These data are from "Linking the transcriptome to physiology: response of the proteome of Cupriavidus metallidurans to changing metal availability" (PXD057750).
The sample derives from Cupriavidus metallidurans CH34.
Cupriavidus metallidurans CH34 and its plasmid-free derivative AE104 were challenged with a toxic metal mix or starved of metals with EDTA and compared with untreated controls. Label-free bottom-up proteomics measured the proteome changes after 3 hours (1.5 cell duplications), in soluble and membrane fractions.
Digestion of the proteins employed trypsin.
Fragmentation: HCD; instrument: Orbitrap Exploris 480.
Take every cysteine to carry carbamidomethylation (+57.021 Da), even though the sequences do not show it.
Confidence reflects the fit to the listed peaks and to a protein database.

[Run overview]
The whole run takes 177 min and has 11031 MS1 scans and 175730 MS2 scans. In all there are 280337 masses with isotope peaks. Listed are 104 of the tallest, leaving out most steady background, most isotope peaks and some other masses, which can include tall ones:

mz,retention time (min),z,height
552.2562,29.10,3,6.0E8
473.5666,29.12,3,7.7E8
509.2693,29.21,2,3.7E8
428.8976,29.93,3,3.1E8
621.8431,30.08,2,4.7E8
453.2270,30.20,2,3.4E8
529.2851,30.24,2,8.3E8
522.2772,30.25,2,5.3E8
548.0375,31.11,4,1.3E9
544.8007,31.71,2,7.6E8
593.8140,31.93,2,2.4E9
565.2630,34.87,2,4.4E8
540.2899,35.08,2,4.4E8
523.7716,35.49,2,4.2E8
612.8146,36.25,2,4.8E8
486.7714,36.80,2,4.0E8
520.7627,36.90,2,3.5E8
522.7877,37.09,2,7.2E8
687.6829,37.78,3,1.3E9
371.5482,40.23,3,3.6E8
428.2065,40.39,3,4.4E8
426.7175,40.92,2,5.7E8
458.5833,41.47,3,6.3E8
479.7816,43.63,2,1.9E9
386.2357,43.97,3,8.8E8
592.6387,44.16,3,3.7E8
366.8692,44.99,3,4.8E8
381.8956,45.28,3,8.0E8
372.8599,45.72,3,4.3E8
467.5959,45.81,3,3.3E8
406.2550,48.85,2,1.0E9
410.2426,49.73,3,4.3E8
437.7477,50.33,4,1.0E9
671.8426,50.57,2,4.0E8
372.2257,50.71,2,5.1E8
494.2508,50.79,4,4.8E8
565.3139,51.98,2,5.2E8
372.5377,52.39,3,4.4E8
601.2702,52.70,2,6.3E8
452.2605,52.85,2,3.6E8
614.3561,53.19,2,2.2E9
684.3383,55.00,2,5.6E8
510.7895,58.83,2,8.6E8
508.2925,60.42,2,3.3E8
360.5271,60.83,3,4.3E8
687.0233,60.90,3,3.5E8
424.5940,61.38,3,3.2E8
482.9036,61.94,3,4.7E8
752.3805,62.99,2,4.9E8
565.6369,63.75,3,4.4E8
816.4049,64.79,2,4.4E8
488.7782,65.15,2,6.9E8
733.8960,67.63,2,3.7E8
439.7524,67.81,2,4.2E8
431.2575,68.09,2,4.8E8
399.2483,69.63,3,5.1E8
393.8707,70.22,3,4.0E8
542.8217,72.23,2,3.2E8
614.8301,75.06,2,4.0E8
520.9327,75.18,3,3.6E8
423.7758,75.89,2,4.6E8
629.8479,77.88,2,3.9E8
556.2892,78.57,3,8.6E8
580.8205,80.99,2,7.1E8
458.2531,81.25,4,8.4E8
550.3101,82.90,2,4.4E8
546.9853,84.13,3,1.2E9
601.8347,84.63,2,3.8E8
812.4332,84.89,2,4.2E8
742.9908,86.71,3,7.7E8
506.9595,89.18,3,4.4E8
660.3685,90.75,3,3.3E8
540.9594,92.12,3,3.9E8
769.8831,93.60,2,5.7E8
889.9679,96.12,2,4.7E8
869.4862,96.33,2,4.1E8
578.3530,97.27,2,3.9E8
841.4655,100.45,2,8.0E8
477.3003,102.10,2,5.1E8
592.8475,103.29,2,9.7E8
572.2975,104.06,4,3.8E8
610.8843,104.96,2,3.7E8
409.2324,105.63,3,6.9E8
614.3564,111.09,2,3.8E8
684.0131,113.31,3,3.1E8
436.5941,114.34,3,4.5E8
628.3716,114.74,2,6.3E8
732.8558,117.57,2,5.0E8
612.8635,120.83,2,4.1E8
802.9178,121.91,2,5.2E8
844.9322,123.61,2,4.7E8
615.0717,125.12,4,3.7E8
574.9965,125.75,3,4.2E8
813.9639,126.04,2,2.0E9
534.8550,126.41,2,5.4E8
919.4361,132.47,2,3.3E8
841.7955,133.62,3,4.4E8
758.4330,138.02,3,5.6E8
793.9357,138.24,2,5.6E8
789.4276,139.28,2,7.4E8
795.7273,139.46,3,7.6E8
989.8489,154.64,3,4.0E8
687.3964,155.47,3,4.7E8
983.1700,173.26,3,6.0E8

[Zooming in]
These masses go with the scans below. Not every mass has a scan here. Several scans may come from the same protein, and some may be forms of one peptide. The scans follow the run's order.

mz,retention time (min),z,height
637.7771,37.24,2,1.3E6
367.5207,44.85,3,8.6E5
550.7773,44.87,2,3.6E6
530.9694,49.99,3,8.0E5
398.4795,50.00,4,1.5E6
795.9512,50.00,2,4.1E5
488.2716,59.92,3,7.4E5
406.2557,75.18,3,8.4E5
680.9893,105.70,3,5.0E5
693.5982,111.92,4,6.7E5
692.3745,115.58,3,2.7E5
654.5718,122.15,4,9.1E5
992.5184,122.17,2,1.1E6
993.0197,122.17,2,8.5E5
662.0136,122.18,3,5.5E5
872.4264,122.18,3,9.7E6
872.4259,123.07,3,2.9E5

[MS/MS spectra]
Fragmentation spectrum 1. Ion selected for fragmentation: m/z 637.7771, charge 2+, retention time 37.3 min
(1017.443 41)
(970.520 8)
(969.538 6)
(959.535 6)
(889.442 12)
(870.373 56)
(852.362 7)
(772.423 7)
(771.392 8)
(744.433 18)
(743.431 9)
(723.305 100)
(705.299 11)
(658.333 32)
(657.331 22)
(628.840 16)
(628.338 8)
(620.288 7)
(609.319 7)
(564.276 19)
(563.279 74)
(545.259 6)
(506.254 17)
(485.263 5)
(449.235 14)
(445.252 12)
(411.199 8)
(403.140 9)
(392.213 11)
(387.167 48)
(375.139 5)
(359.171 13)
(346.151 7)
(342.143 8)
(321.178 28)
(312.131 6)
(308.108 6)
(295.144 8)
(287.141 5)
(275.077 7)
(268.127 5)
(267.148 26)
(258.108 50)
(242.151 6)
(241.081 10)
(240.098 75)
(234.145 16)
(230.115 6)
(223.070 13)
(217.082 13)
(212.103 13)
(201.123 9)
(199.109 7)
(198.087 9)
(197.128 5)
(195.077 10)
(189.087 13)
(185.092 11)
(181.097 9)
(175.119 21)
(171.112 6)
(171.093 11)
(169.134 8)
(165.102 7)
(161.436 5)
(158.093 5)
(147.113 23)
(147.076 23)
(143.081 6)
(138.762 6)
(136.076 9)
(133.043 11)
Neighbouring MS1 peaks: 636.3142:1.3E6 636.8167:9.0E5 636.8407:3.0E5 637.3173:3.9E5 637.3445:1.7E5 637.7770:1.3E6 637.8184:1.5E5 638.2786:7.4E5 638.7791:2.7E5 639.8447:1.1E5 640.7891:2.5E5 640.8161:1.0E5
Top hit: EQFFCGGGASSK (99%)
Protein: Pyrrolo-quinoline quinone repeat domain-containing protein (Rmet_5693, Q1LBC4)
Identified fragments:
* 147.113 = y1
* 234.145 = y2
* 321.178 = y3
* 392.213 = y4
* 449.235 = y5
* 506.254 = y6
* 563.279 = y7
* 723.305 = y8
* 870.373 = y9
* 1017.443 = y10
* 258.108 = b2
* 545.259 = y7-H2O
* 705.299 = y8-H2O
* 852.362 = y9-H2O
* 240.098 = b2-H2O
* 241.081 = b2-NH3
* 387.167 = b3-H2O
* 230.115 = a2
* 267.148 = internal FF-CO
* 295.144 = internal FF
* 308.108 = internal FC
* 133.043 = immonium C(cam)

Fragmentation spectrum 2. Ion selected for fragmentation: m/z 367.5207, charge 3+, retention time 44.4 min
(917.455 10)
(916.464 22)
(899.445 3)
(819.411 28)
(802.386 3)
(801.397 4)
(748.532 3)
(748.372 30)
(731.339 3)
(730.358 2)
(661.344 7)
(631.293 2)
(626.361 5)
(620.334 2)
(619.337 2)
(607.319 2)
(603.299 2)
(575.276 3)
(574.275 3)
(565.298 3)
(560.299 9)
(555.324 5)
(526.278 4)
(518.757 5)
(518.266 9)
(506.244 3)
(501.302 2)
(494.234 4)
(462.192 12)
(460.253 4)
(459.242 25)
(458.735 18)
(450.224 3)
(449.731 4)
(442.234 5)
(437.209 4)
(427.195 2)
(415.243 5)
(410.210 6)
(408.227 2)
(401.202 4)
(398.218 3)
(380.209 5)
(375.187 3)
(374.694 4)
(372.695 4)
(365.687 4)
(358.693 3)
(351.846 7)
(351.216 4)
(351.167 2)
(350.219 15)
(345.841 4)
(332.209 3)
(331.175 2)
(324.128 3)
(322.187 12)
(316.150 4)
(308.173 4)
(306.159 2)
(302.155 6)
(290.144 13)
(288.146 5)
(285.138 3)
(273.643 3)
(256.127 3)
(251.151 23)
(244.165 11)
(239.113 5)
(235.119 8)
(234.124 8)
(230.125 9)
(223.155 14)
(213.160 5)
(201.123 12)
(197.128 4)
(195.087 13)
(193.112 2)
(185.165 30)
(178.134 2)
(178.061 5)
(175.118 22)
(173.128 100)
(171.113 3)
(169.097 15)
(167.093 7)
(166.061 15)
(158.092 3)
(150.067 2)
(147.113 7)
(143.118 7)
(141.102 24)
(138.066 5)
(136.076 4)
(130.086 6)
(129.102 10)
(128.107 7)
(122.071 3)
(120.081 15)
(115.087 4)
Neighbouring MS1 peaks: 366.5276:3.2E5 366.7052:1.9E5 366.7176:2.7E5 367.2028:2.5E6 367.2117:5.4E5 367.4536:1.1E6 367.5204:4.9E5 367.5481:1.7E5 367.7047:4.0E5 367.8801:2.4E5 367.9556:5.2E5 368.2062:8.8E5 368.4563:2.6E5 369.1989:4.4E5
Top hit: HIFQIGDDR (99%)
Protein: Pyrrolo-quinoline quinone repeat domain-containing protein (Rmet_5693, Q1LBC4)
Identified fragments:
* 175.118 = y1
* 290.144 = y2
* 462.192 = y4
* 575.276 = y5
* 288.146 = y5++
* 251.151 = b2
* 398.218 = b3
* 526.278 = b4
* 158.092 = y1-NH3
* 380.209 = b3-H2O
* 223.155 = a2
* 120.081 = immonium F

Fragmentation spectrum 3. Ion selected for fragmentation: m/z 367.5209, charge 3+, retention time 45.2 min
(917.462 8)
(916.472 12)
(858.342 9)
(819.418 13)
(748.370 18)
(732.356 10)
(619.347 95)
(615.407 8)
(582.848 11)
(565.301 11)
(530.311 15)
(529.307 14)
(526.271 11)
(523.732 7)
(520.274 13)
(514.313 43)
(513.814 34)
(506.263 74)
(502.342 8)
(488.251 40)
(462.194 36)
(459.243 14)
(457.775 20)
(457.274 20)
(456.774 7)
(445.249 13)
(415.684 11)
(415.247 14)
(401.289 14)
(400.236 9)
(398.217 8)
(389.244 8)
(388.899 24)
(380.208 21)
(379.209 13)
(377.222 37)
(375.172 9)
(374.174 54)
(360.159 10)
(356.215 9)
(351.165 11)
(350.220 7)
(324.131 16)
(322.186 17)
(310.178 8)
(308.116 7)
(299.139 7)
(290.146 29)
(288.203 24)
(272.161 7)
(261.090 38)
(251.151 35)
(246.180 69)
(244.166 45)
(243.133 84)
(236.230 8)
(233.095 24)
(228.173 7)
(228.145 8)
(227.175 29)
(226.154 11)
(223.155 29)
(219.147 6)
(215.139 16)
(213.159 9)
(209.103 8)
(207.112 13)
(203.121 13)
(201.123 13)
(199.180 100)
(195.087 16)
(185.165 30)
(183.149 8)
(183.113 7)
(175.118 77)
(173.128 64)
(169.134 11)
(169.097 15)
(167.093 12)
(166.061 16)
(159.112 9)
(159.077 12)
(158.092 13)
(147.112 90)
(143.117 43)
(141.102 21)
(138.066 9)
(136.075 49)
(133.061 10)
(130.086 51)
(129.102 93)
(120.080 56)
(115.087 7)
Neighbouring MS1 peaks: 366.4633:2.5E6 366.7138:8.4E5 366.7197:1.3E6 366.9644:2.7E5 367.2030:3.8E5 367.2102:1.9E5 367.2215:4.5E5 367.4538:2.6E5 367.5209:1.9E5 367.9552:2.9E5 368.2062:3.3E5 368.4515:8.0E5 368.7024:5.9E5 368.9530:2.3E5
The same precursor as scan 2. Shared peaks include that scan's b2, b3, b4, y1, y2 and y4.
Top hit: HIFQIGDDR (90%)
Protein: Pyrrolo-quinoline quinone repeat domain-containing protein (Rmet_5693, Q1LBC4)
Identified fragments:
* 175.118 = y1
* 290.146 = y2
* 462.194 = y4
* 251.151 = b2
* 398.217 = b3
* 526.271 = b4
* 158.092 = y1-NH3
* 380.208 = b3-H2O
* 223.155 = a2
* 120.080 = immonium F

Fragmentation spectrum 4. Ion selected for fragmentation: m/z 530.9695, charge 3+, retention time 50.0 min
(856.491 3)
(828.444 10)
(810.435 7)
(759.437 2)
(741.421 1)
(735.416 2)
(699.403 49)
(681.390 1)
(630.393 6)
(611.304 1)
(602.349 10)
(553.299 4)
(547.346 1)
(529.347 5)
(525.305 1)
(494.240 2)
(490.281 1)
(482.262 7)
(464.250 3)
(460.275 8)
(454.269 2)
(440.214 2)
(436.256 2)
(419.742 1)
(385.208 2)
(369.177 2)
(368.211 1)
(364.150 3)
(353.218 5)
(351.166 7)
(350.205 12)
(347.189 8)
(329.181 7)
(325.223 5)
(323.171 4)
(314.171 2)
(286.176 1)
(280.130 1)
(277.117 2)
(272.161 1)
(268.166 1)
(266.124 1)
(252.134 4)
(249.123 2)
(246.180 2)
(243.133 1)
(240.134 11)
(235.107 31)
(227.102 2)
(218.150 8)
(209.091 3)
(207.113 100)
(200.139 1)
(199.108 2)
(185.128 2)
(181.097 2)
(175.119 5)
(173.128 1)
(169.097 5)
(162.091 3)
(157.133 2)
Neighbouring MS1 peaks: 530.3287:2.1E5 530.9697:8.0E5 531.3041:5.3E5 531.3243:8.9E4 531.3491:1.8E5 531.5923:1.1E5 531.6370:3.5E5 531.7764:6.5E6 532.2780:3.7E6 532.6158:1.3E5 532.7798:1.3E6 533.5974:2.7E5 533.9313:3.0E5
Top hit: KIHQIDPETGAILR (90%)
Protein: Pyrrolo-quinoline quinone repeat domain-containing protein (Rmet_5693, Q1LBC4)
Identified fragments:
* 175.119 = y1
* 529.347 = y5
* 630.393 = y6
* 759.437 = y7
* 856.491 = y8
* 735.416 = b6
* 368.211 = b6++
* 741.421 = y7-H2O
* 419.742 = y8-H2O++
* 490.281 = b4-NH3
Looks chimeric with: SFEPAAIEAK (2+, m/z 531.78): y2 218.150, b2 235.107, b3 364.150, y4 460.275, y6 602.349, y7 699.403, y8 828.444

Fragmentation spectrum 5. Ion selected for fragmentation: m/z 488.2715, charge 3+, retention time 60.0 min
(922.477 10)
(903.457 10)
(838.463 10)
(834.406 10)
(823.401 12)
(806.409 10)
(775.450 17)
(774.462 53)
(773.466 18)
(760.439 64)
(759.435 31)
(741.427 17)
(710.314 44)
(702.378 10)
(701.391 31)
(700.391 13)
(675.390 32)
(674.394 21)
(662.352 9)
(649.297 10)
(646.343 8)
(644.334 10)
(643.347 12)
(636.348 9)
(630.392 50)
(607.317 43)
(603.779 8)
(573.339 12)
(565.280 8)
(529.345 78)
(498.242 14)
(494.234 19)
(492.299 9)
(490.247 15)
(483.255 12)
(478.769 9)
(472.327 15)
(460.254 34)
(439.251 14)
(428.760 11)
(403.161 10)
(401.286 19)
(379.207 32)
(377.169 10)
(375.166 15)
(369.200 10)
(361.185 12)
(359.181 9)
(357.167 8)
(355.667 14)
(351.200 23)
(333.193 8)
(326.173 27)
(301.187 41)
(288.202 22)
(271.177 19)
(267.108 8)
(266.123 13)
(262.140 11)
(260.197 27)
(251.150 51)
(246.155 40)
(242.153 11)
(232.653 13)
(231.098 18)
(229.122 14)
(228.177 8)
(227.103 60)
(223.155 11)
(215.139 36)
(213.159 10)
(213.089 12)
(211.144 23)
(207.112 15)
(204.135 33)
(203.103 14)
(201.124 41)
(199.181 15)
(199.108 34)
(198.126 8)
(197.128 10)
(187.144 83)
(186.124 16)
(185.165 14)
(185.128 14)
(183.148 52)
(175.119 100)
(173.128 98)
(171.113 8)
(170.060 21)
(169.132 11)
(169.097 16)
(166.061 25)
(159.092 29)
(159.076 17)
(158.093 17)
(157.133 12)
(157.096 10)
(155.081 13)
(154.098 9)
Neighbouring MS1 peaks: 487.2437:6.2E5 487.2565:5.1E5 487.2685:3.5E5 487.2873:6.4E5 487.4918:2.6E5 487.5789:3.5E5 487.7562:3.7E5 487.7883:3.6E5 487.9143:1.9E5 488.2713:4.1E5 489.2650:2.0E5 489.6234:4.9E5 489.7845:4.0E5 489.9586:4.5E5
Relative to scan 4, this peptide measures about 128.09 Da lighter. Recurring here: that scan's y1, y5, y6 and y7. Moved by the same mass: that scan's b6 to 607.317 (b5 here).
Top hit: IHQIDPETGAILR (99%)
Protein: Pyrrolo-quinoline quinone repeat domain-containing protein (Rmet_5693, Q1LBC4)
Identified fragments:
* 175.119 = y1
* 288.202 = y2
* 401.286 = y3
* 472.327 = y4
* 529.345 = y5
* 630.392 = y6
* 759.435 = y7
* 251.150 = b2
* 379.207 = b3
* 607.317 = b5
* 158.093 = y1-NH3
* 271.177 = y2-NH3
* 741.427 = y7-H2O
* 223.155 = a2
* 326.173 = internal IDP
* 494.234 = internal HQID

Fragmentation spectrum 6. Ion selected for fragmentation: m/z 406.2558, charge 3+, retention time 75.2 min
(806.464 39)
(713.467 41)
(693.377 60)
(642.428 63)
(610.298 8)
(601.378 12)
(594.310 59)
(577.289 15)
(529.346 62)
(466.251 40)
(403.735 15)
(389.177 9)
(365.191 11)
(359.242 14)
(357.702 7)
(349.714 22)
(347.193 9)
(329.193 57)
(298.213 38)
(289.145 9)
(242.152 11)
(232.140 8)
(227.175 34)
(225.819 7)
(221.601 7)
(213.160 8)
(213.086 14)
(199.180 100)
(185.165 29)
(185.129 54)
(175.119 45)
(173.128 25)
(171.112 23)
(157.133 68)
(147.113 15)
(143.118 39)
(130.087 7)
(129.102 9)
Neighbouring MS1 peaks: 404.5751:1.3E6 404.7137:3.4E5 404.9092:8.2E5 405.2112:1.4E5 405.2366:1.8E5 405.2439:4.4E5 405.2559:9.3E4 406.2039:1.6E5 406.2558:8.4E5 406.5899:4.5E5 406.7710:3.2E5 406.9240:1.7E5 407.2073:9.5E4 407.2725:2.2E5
Top hit: LLALLVQHPGR (99%)
Protein: DNA-binding response regulator in two-component regulatory system with CreC (creB, Q1LMU1)
Identified fragments:
* 175.119 = y1
* 232.140 = y2
* 329.193 = y3
* 466.251 = y4
* 594.310 = y5
* 693.377 = y6
* 347.193 = y6++
* 806.464 = y7
* 403.735 = y7++
* 227.175 = b2
* 298.213 = b3
* 577.289 = y5-NH3
* 289.145 = y5-NH3++
* 199.180 = a2
* 157.133 = internal LA-CO
* 185.129 = internal LA
* 185.165 = internal LV-CO
* 213.160 = internal LV
* 365.191 = internal VQH
Looks chimeric with: VALGLALR (2+, m/z 406.77): b2 171.112, y3 359.242, y5 529.346, y6 642.428, y7 713.467

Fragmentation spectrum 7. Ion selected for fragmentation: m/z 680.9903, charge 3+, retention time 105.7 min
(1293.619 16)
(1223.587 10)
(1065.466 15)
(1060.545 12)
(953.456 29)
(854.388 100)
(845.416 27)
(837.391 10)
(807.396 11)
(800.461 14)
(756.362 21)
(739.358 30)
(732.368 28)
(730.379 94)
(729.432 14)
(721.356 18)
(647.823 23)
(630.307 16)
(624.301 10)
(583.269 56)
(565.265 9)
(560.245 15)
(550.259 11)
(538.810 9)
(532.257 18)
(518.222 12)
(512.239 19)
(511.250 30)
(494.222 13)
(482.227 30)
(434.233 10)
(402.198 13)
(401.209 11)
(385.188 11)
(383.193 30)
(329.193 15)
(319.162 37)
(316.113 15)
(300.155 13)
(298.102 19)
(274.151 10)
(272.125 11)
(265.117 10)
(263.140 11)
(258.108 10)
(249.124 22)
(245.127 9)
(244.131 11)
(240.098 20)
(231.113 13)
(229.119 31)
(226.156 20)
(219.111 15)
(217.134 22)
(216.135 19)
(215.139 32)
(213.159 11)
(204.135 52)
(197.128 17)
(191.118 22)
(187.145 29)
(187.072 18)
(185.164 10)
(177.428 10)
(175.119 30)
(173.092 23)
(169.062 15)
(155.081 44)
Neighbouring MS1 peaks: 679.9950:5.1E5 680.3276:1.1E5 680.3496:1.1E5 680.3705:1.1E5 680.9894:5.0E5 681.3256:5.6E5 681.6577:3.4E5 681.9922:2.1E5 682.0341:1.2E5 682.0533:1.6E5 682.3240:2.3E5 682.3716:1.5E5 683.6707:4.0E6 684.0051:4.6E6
Top hit: EFGPFPGVEQVN(deam)GVTYDGK (90%)
Protein: Pyrrolo-quinoline quinone repeat domain-containing protein (Rmet_5693, Q1LBC4)
Identified fragments:
* 204.135 = y2
* 319.162 = y3
* 482.227 = y4
* 583.269 = y5
* 739.358 = y7
* 854.388 = y8
* 953.456 = y9
* 732.368 = y14++
* 565.265 = y5-H2O
* 721.356 = y7-H2O
* 532.257 = y10-H2O++
* 845.416 = y16-H2O++
* 560.245 = b5-H2O
* 249.124 = a2
* 272.125 = internal VN(deam)G
* 383.193 = internal PGVE
* 511.250 = internal PGVEQ

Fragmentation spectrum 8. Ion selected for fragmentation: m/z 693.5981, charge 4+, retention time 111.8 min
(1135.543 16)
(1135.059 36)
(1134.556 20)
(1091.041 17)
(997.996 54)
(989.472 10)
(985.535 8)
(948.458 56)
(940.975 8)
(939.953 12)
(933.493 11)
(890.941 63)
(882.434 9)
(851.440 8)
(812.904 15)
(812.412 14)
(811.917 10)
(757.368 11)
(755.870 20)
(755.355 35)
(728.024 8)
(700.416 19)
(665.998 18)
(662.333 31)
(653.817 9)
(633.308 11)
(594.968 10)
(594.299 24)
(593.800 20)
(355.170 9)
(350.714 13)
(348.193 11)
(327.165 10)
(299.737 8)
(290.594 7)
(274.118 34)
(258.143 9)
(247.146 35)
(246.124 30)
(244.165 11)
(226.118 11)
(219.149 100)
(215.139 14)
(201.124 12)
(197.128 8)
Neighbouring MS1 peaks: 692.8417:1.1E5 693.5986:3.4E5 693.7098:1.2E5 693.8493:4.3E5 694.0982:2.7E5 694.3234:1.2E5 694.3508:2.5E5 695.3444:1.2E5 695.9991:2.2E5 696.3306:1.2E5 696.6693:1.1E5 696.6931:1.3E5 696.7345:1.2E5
Top hit: FVTGVSWVDGTLWHGAGEGDQGALRR (90%)
Protein: Pyrrolo-quinoline quinone repeat domain-containing protein (Rmet_5693, Q1LBC4)
Identified fragments:
* 700.416 = y6
* 350.714 = y6++
* 593.800 = y12++
* 662.333 = y13++
* 755.355 = y14++
* 811.917 = y15++
* 890.941 = y17++
* 594.299 = y17+++
* 948.458 = y18++
* 997.996 = y19++
* 1091.041 = y20++
* 1134.556 = y21++
* 247.146 = b2
* 348.193 = b3
* 653.817 = y13-NH3++
* 882.434 = y17-NH3++
* 939.953 = y18-NH3++
* 989.472 = y19-NH3++
* 812.904 = b15-H2O++
* 219.149 = a2
* 197.128 = internal TL-H2O
* 201.124 = internal VT
* 215.139 = internal TL
* 246.124 = internal SW-CO
* 258.143 = internal VTG
* 274.118 = internal SW
* 812.412 = y15++ 13C
* 1135.059 = y21++ 13C

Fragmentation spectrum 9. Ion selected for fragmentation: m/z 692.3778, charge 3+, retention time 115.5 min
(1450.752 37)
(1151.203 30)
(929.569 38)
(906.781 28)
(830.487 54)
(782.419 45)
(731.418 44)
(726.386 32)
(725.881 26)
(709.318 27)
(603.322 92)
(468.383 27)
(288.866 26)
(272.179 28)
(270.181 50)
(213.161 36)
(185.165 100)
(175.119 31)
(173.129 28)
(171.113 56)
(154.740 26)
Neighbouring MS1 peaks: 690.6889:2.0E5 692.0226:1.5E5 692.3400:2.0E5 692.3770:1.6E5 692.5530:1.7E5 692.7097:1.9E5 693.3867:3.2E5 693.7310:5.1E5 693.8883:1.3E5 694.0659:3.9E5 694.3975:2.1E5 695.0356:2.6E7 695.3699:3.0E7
Top hit: IVGLEIGADDYVVKPFSPR (99%)
Protein: DNA-binding response regulator in two-component regulatory system with CreC (creB, Q1LMU1)
Identified fragments:
* 175.119 = y1
* 603.322 = y5
* 731.418 = y6
* 830.487 = y7
* 929.569 = y8
* 1450.752 = y13
* 725.881 = y13++
* 782.419 = y14++
* 213.161 = b2
* 270.181 = b3
* 185.165 = a2
* 171.113 = internal GL
* 726.386 = y13++ 13C

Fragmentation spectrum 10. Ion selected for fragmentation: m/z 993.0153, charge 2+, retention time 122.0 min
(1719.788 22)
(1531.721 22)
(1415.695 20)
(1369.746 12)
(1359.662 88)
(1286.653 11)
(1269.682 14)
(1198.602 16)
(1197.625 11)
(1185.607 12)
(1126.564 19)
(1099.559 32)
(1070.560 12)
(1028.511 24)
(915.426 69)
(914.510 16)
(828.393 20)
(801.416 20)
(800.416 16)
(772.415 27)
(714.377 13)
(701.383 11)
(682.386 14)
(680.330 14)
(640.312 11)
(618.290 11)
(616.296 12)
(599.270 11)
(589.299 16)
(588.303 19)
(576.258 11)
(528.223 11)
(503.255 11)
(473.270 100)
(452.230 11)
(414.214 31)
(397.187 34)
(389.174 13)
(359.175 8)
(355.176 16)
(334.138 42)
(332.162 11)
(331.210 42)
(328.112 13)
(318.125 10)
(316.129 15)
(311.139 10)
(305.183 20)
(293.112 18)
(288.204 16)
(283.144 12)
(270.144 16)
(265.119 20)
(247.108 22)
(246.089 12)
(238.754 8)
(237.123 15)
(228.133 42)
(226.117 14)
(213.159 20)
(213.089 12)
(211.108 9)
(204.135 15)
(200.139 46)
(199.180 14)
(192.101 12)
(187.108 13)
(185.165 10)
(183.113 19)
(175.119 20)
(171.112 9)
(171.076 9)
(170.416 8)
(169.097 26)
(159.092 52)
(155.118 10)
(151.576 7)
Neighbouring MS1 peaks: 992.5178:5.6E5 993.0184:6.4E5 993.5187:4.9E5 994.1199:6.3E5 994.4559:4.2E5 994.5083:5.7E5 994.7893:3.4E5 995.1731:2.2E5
Top hit: QVWMAVGNNLVALDPATGK selected as M+1 (35%) / QVWMAVGN(deam)NLVALDPATGK (30%) / QVWMAVGNN(deam)LVALDPATGK (25%)
Either deamidation, or the instrument picked a heavier isotope.
Protein: Pyrrolo-quinoline quinone repeat domain-containing protein (Rmet_5693, Q1LBC4)
Identified fragments (top candidate):
* 204.135 = y2
* 305.183 = y3
* 473.270 = y5
* 588.303 = y6
* 701.383 = y7
* 772.415 = y8
* 1269.682 = y13
* 228.133 = b2
* 414.214 = b3
* 616.296 = b5
* 187.108 = y2-NH3
* 211.108 = b2-NH3
* 397.187 = b3-NH3
* 528.223 = b4-NH3
* 599.270 = b5-NH3
* 200.139 = a2
* 270.144 = internal PAT
* 359.175 = internal MAVG
* 159.092 = immonium W

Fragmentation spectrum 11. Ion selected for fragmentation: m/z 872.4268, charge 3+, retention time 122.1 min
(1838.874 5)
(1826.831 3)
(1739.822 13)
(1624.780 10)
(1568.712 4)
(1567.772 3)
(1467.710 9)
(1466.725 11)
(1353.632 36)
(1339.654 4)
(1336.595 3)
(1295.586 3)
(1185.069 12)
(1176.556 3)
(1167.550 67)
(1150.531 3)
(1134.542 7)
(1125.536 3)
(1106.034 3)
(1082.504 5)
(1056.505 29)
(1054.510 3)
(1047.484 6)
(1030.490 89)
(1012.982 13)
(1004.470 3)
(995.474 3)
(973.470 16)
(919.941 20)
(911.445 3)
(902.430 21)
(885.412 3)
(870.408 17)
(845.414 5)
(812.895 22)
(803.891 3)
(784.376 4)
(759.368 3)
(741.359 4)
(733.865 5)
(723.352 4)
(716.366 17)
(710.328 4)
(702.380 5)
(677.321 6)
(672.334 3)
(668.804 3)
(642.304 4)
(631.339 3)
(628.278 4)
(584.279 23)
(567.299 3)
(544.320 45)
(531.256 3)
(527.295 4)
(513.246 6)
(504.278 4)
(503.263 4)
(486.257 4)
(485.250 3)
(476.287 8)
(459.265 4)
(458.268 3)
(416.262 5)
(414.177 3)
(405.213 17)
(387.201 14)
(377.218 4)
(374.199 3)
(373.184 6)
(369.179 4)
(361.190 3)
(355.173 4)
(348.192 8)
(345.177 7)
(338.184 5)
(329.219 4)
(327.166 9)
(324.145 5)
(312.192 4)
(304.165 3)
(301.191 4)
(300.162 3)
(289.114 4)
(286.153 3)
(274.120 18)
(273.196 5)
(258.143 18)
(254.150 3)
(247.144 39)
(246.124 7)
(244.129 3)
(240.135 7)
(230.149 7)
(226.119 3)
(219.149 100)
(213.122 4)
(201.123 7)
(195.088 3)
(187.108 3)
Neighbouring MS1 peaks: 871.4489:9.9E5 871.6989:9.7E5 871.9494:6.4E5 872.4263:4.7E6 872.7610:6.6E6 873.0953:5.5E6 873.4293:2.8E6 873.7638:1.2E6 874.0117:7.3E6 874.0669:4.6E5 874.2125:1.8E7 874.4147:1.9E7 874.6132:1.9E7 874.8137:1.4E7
Relative to scan 8, the neutral mass is about 156.10 Da lighter. Shared peaks include scan 8's b2 and b3. Moved by the same mass, divided by the ion's charge: that scan's y6 to 544.320 (y5 here), y13++ to 584.279 (y12++ here), y15++ to 733.865 (y14++ here), y17++ to 812.895 (y16++ here), y18++ to 870.408 (y17++ here).
Top hit: FVTGVSWVDGTLWHGAGEGDQGALR (99%)
Protein: Pyrrolo-quinoline quinone repeat domain-containing protein (Rmet_5693, Q1LBC4)
Identified fragments:
* 416.262 = y4
* 544.320 = y5
* 716.366 = y7
* 845.414 = y8
* 902.430 = y9
* 973.470 = y10
* 1030.490 = y11
* 1167.550 = y12
* 584.279 = y12++
* 1353.632 = y13
* 677.321 = y13++
* 1466.725 = y14
* 733.865 = y14++
* 1567.772 = y15
* 784.376 = y15++
* 1624.780 = y16
* 812.895 = y16++
* 1739.822 = y17
* 870.408 = y17++
* 1838.874 = y18
* 919.941 = y18++
* 1012.982 = y19++
* 1056.505 = y20++
* 1106.034 = y21++
* 1134.542 = y22++
* 1185.069 = y23++
* 247.144 = b2
* 348.192 = b3
* 405.213 = b4
* 504.278 = b5
* 527.295 = y5-NH3
* 885.412 = y9-NH3
* 1150.531 = y12-NH3
* 1336.595 = y13-NH3
* 668.804 = y13-NH3++
* 803.891 = y16-H2O++
* 1004.470 = y19-NH3++
* 1047.484 = y20-H2O++
* 1125.536 = y22-H2O++
* 1176.556 = y23-NH3++
* 387.201 = b4-H2O
* 219.149 = a2
* 377.218 = a4
* 476.287 = a5
* 187.108 = internal VS
* 195.088 = internal HG
* 201.123 = internal VT
* 226.119 = internal GVS-H2O
* 240.135 = internal VTG-H2O
* 244.129 = internal GVS
* 246.124 = internal SW-CO
* 258.143 = internal VTG
* 274.120 = internal SW
* 286.153 = internal WV
* 324.145 = internal WH
* 345.177 = internal TGVS

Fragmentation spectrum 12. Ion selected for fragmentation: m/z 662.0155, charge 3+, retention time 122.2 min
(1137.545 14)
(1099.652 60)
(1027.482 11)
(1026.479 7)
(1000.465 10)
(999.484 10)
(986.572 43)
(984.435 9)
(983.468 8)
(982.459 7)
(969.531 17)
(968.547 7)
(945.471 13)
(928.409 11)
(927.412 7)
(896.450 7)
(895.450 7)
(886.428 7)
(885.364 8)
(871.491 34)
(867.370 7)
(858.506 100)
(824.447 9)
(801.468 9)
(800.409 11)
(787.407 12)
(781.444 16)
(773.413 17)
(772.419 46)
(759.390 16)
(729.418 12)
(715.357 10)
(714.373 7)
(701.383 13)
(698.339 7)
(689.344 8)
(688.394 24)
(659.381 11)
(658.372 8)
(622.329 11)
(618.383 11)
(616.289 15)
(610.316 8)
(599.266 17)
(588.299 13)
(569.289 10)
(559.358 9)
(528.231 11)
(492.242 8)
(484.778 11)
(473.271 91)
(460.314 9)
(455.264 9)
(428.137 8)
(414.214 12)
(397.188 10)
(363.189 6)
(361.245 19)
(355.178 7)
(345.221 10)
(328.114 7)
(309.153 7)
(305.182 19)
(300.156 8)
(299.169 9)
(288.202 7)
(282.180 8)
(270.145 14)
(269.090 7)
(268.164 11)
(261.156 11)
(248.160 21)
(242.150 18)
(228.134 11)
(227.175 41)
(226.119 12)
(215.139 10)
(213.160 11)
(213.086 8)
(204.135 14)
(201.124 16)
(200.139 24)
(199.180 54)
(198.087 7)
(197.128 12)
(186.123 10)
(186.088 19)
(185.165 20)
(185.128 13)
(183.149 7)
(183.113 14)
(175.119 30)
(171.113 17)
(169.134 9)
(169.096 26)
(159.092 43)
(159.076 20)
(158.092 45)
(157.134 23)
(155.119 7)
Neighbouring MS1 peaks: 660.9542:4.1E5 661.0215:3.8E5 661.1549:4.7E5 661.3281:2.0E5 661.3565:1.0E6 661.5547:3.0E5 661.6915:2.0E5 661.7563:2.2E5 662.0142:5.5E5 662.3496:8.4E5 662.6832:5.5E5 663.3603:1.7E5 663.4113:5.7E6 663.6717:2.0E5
Top hit: QVWMAVGNNLVALDPATGK (99%)
Protein: Pyrrolo-quinoline quinone repeat domain-containing protein (Rmet_5693, Q1LBC4)
Identified fragments:
* 204.135 = y2
* 305.182 = y3
* 473.271 = y5
* 588.299 = y6
* 701.383 = y7
* 772.419 = y8
* 871.491 = y9
* 228.134 = b2
* 414.214 = b3
* 616.289 = b5
* 715.357 = b6
* 886.428 = b8
* 1000.465 = b9
* 186.123 = y2-H2O
* 455.264 = y5-H2O
* 397.188 = b3-NH3
* 528.231 = b4-NH3
* 599.266 = b5-NH3
* 698.339 = b6-NH3
* 982.459 = b9-H2O
* 200.139 = a2
* 270.145 = internal PAT
* 300.156 = internal ALD
* 159.092 = immonium W
* 983.468 = b9-H2O 13C

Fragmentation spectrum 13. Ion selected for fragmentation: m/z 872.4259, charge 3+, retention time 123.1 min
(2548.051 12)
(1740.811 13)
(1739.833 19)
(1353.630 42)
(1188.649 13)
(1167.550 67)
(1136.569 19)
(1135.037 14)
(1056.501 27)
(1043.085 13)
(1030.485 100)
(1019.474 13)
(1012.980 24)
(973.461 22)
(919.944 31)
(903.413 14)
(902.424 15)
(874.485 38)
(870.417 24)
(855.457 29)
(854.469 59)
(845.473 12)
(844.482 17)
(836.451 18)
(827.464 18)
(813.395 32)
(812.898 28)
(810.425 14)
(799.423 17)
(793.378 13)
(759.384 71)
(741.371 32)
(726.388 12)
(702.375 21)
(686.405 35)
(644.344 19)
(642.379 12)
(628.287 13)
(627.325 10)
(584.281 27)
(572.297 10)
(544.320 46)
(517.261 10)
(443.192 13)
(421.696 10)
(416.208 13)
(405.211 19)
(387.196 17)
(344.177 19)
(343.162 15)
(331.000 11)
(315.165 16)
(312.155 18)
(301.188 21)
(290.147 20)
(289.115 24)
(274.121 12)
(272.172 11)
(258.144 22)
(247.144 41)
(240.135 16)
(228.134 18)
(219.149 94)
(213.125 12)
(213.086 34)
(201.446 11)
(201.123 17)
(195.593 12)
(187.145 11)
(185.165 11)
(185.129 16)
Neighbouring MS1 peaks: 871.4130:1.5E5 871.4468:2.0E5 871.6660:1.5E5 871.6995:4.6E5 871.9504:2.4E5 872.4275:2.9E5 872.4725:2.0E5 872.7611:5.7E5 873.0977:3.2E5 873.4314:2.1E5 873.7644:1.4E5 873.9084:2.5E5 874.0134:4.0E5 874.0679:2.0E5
Same precursor as scan 11. Shared peaks include scan 11's y12++, y13, y16++, y17, y17++, y18++, y19++ and y20++.
Top hit: FVTGVSWVDGTLWHGAGEGDQGALR (99%)
Protein: Pyrrolo-quinoline quinone repeat domain-containing protein (Rmet_5693, Q1LBC4)
Identified fragments:
* 544.320 = y5
* 902.424 = y9
* 973.461 = y10
* 1030.485 = y11
* 1167.550 = y12
* 584.281 = y12++
* 1353.630 = y13
* 812.898 = y16++
* 1739.833 = y17
* 870.417 = y17++
* 919.944 = y18++
* 1012.980 = y19++
* 1056.501 = y20++
* 247.144 = b2
* 405.211 = b4
* 793.378 = b14++
* 387.196 = b4-H2O
* 759.384 = b7-H2O
* 219.149 = a2
* 185.129 = internal AL
* 201.123 = internal VT
* 240.135 = internal VTG-H2O
* 258.144 = internal VTG
* 274.121 = internal SW
* 813.395 = y16++ 13C

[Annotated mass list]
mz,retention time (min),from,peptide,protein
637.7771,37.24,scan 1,EQFFCGGGASSK,Pyrrolo-quinoline quinone repeat domain-containing protein (Q1LBC4)
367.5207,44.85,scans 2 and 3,HIFQIGDDR,Pyrrolo-quinoline quinone repeat domain-containing protein (Q1LBC4)
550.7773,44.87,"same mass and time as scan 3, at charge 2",HIFQIGDDR,Pyrrolo-quinoline quinone repeat domain-containing protein (Q1LBC4)
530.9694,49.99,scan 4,KIHQIDPETGAILR,Pyrrolo-quinoline quinone repeat domain-containing protein (Q1LBC4)
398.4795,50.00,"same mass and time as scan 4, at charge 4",KIHQIDPETGAILR,Pyrrolo-quinoline quinone repeat domain-containing protein (Q1LBC4)
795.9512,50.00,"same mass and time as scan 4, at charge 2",KIHQIDPETGAILR,Pyrrolo-quinoline quinone repeat domain-containing protein (Q1LBC4)
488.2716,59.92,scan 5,IHQIDPETGAILR,Pyrrolo-quinoline quinone repeat domain-containing protein (Q1LBC4)
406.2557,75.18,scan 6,LLALLVQHPGR,creB
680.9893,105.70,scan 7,EFGPFPGVEQVN(deam)GVTYDGK,Pyrrolo-quinoline quinone repeat domain-containing protein (Q1LBC4)
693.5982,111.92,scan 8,FVTGVSWVDGTLWHGAGEGDQGALRR,Pyrrolo-quinoline quinone repeat domain-containing protein (Q1LBC4)
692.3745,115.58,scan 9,IVGLEIGADDYVVKPFSPR,creB
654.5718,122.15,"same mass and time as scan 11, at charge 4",FVTGVSWVDGTLWHGAGEGDQGALR,Pyrrolo-quinoline quinone repeat domain-containing protein (Q1LBC4)
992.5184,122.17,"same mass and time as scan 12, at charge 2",QVWMAVGNNLVALDPATGK,Pyrrolo-quinoline quinone repeat domain-containing protein (Q1LBC4)
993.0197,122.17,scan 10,QVWMAVGNNLVALDPATGK selected as M+1 (uncertain),Pyrrolo-quinoline quinone repeat domain-containing protein (Q1LBC4)
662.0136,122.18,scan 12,QVWMAVGNNLVALDPATGK,Pyrrolo-quinoline quinone repeat domain-containing protein (Q1LBC4)
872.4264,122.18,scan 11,FVTGVSWVDGTLWHGAGEGDQGALR,Pyrrolo-quinoline quinone repeat domain-containing protein (Q1LBC4)
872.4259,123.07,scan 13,FVTGVSWVDGTLWHGAGEGDQGALR,Pyrrolo-quinoline quinone repeat domain-containing protein (Q1LBC4)

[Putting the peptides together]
- Scans 1, 2, 3, 4, 5, 7, 8, 10, 11, 12 and 13: 8 peptides of Pyrrolo-quinoline quinone repeat domain-containing protein (Rmet_5693, Q1LBC4). These scans cover residues 11-48, 67-75, 117-130, 137-162 and 191-202 of its 212 residues.
- Scans 6 and 9: 2 peptides of DNA-binding response regulator in two-component regulatory system with CreC (creB, Q1LMU1). These scans cover residues 90-108 and 165-175 of its 232 residues.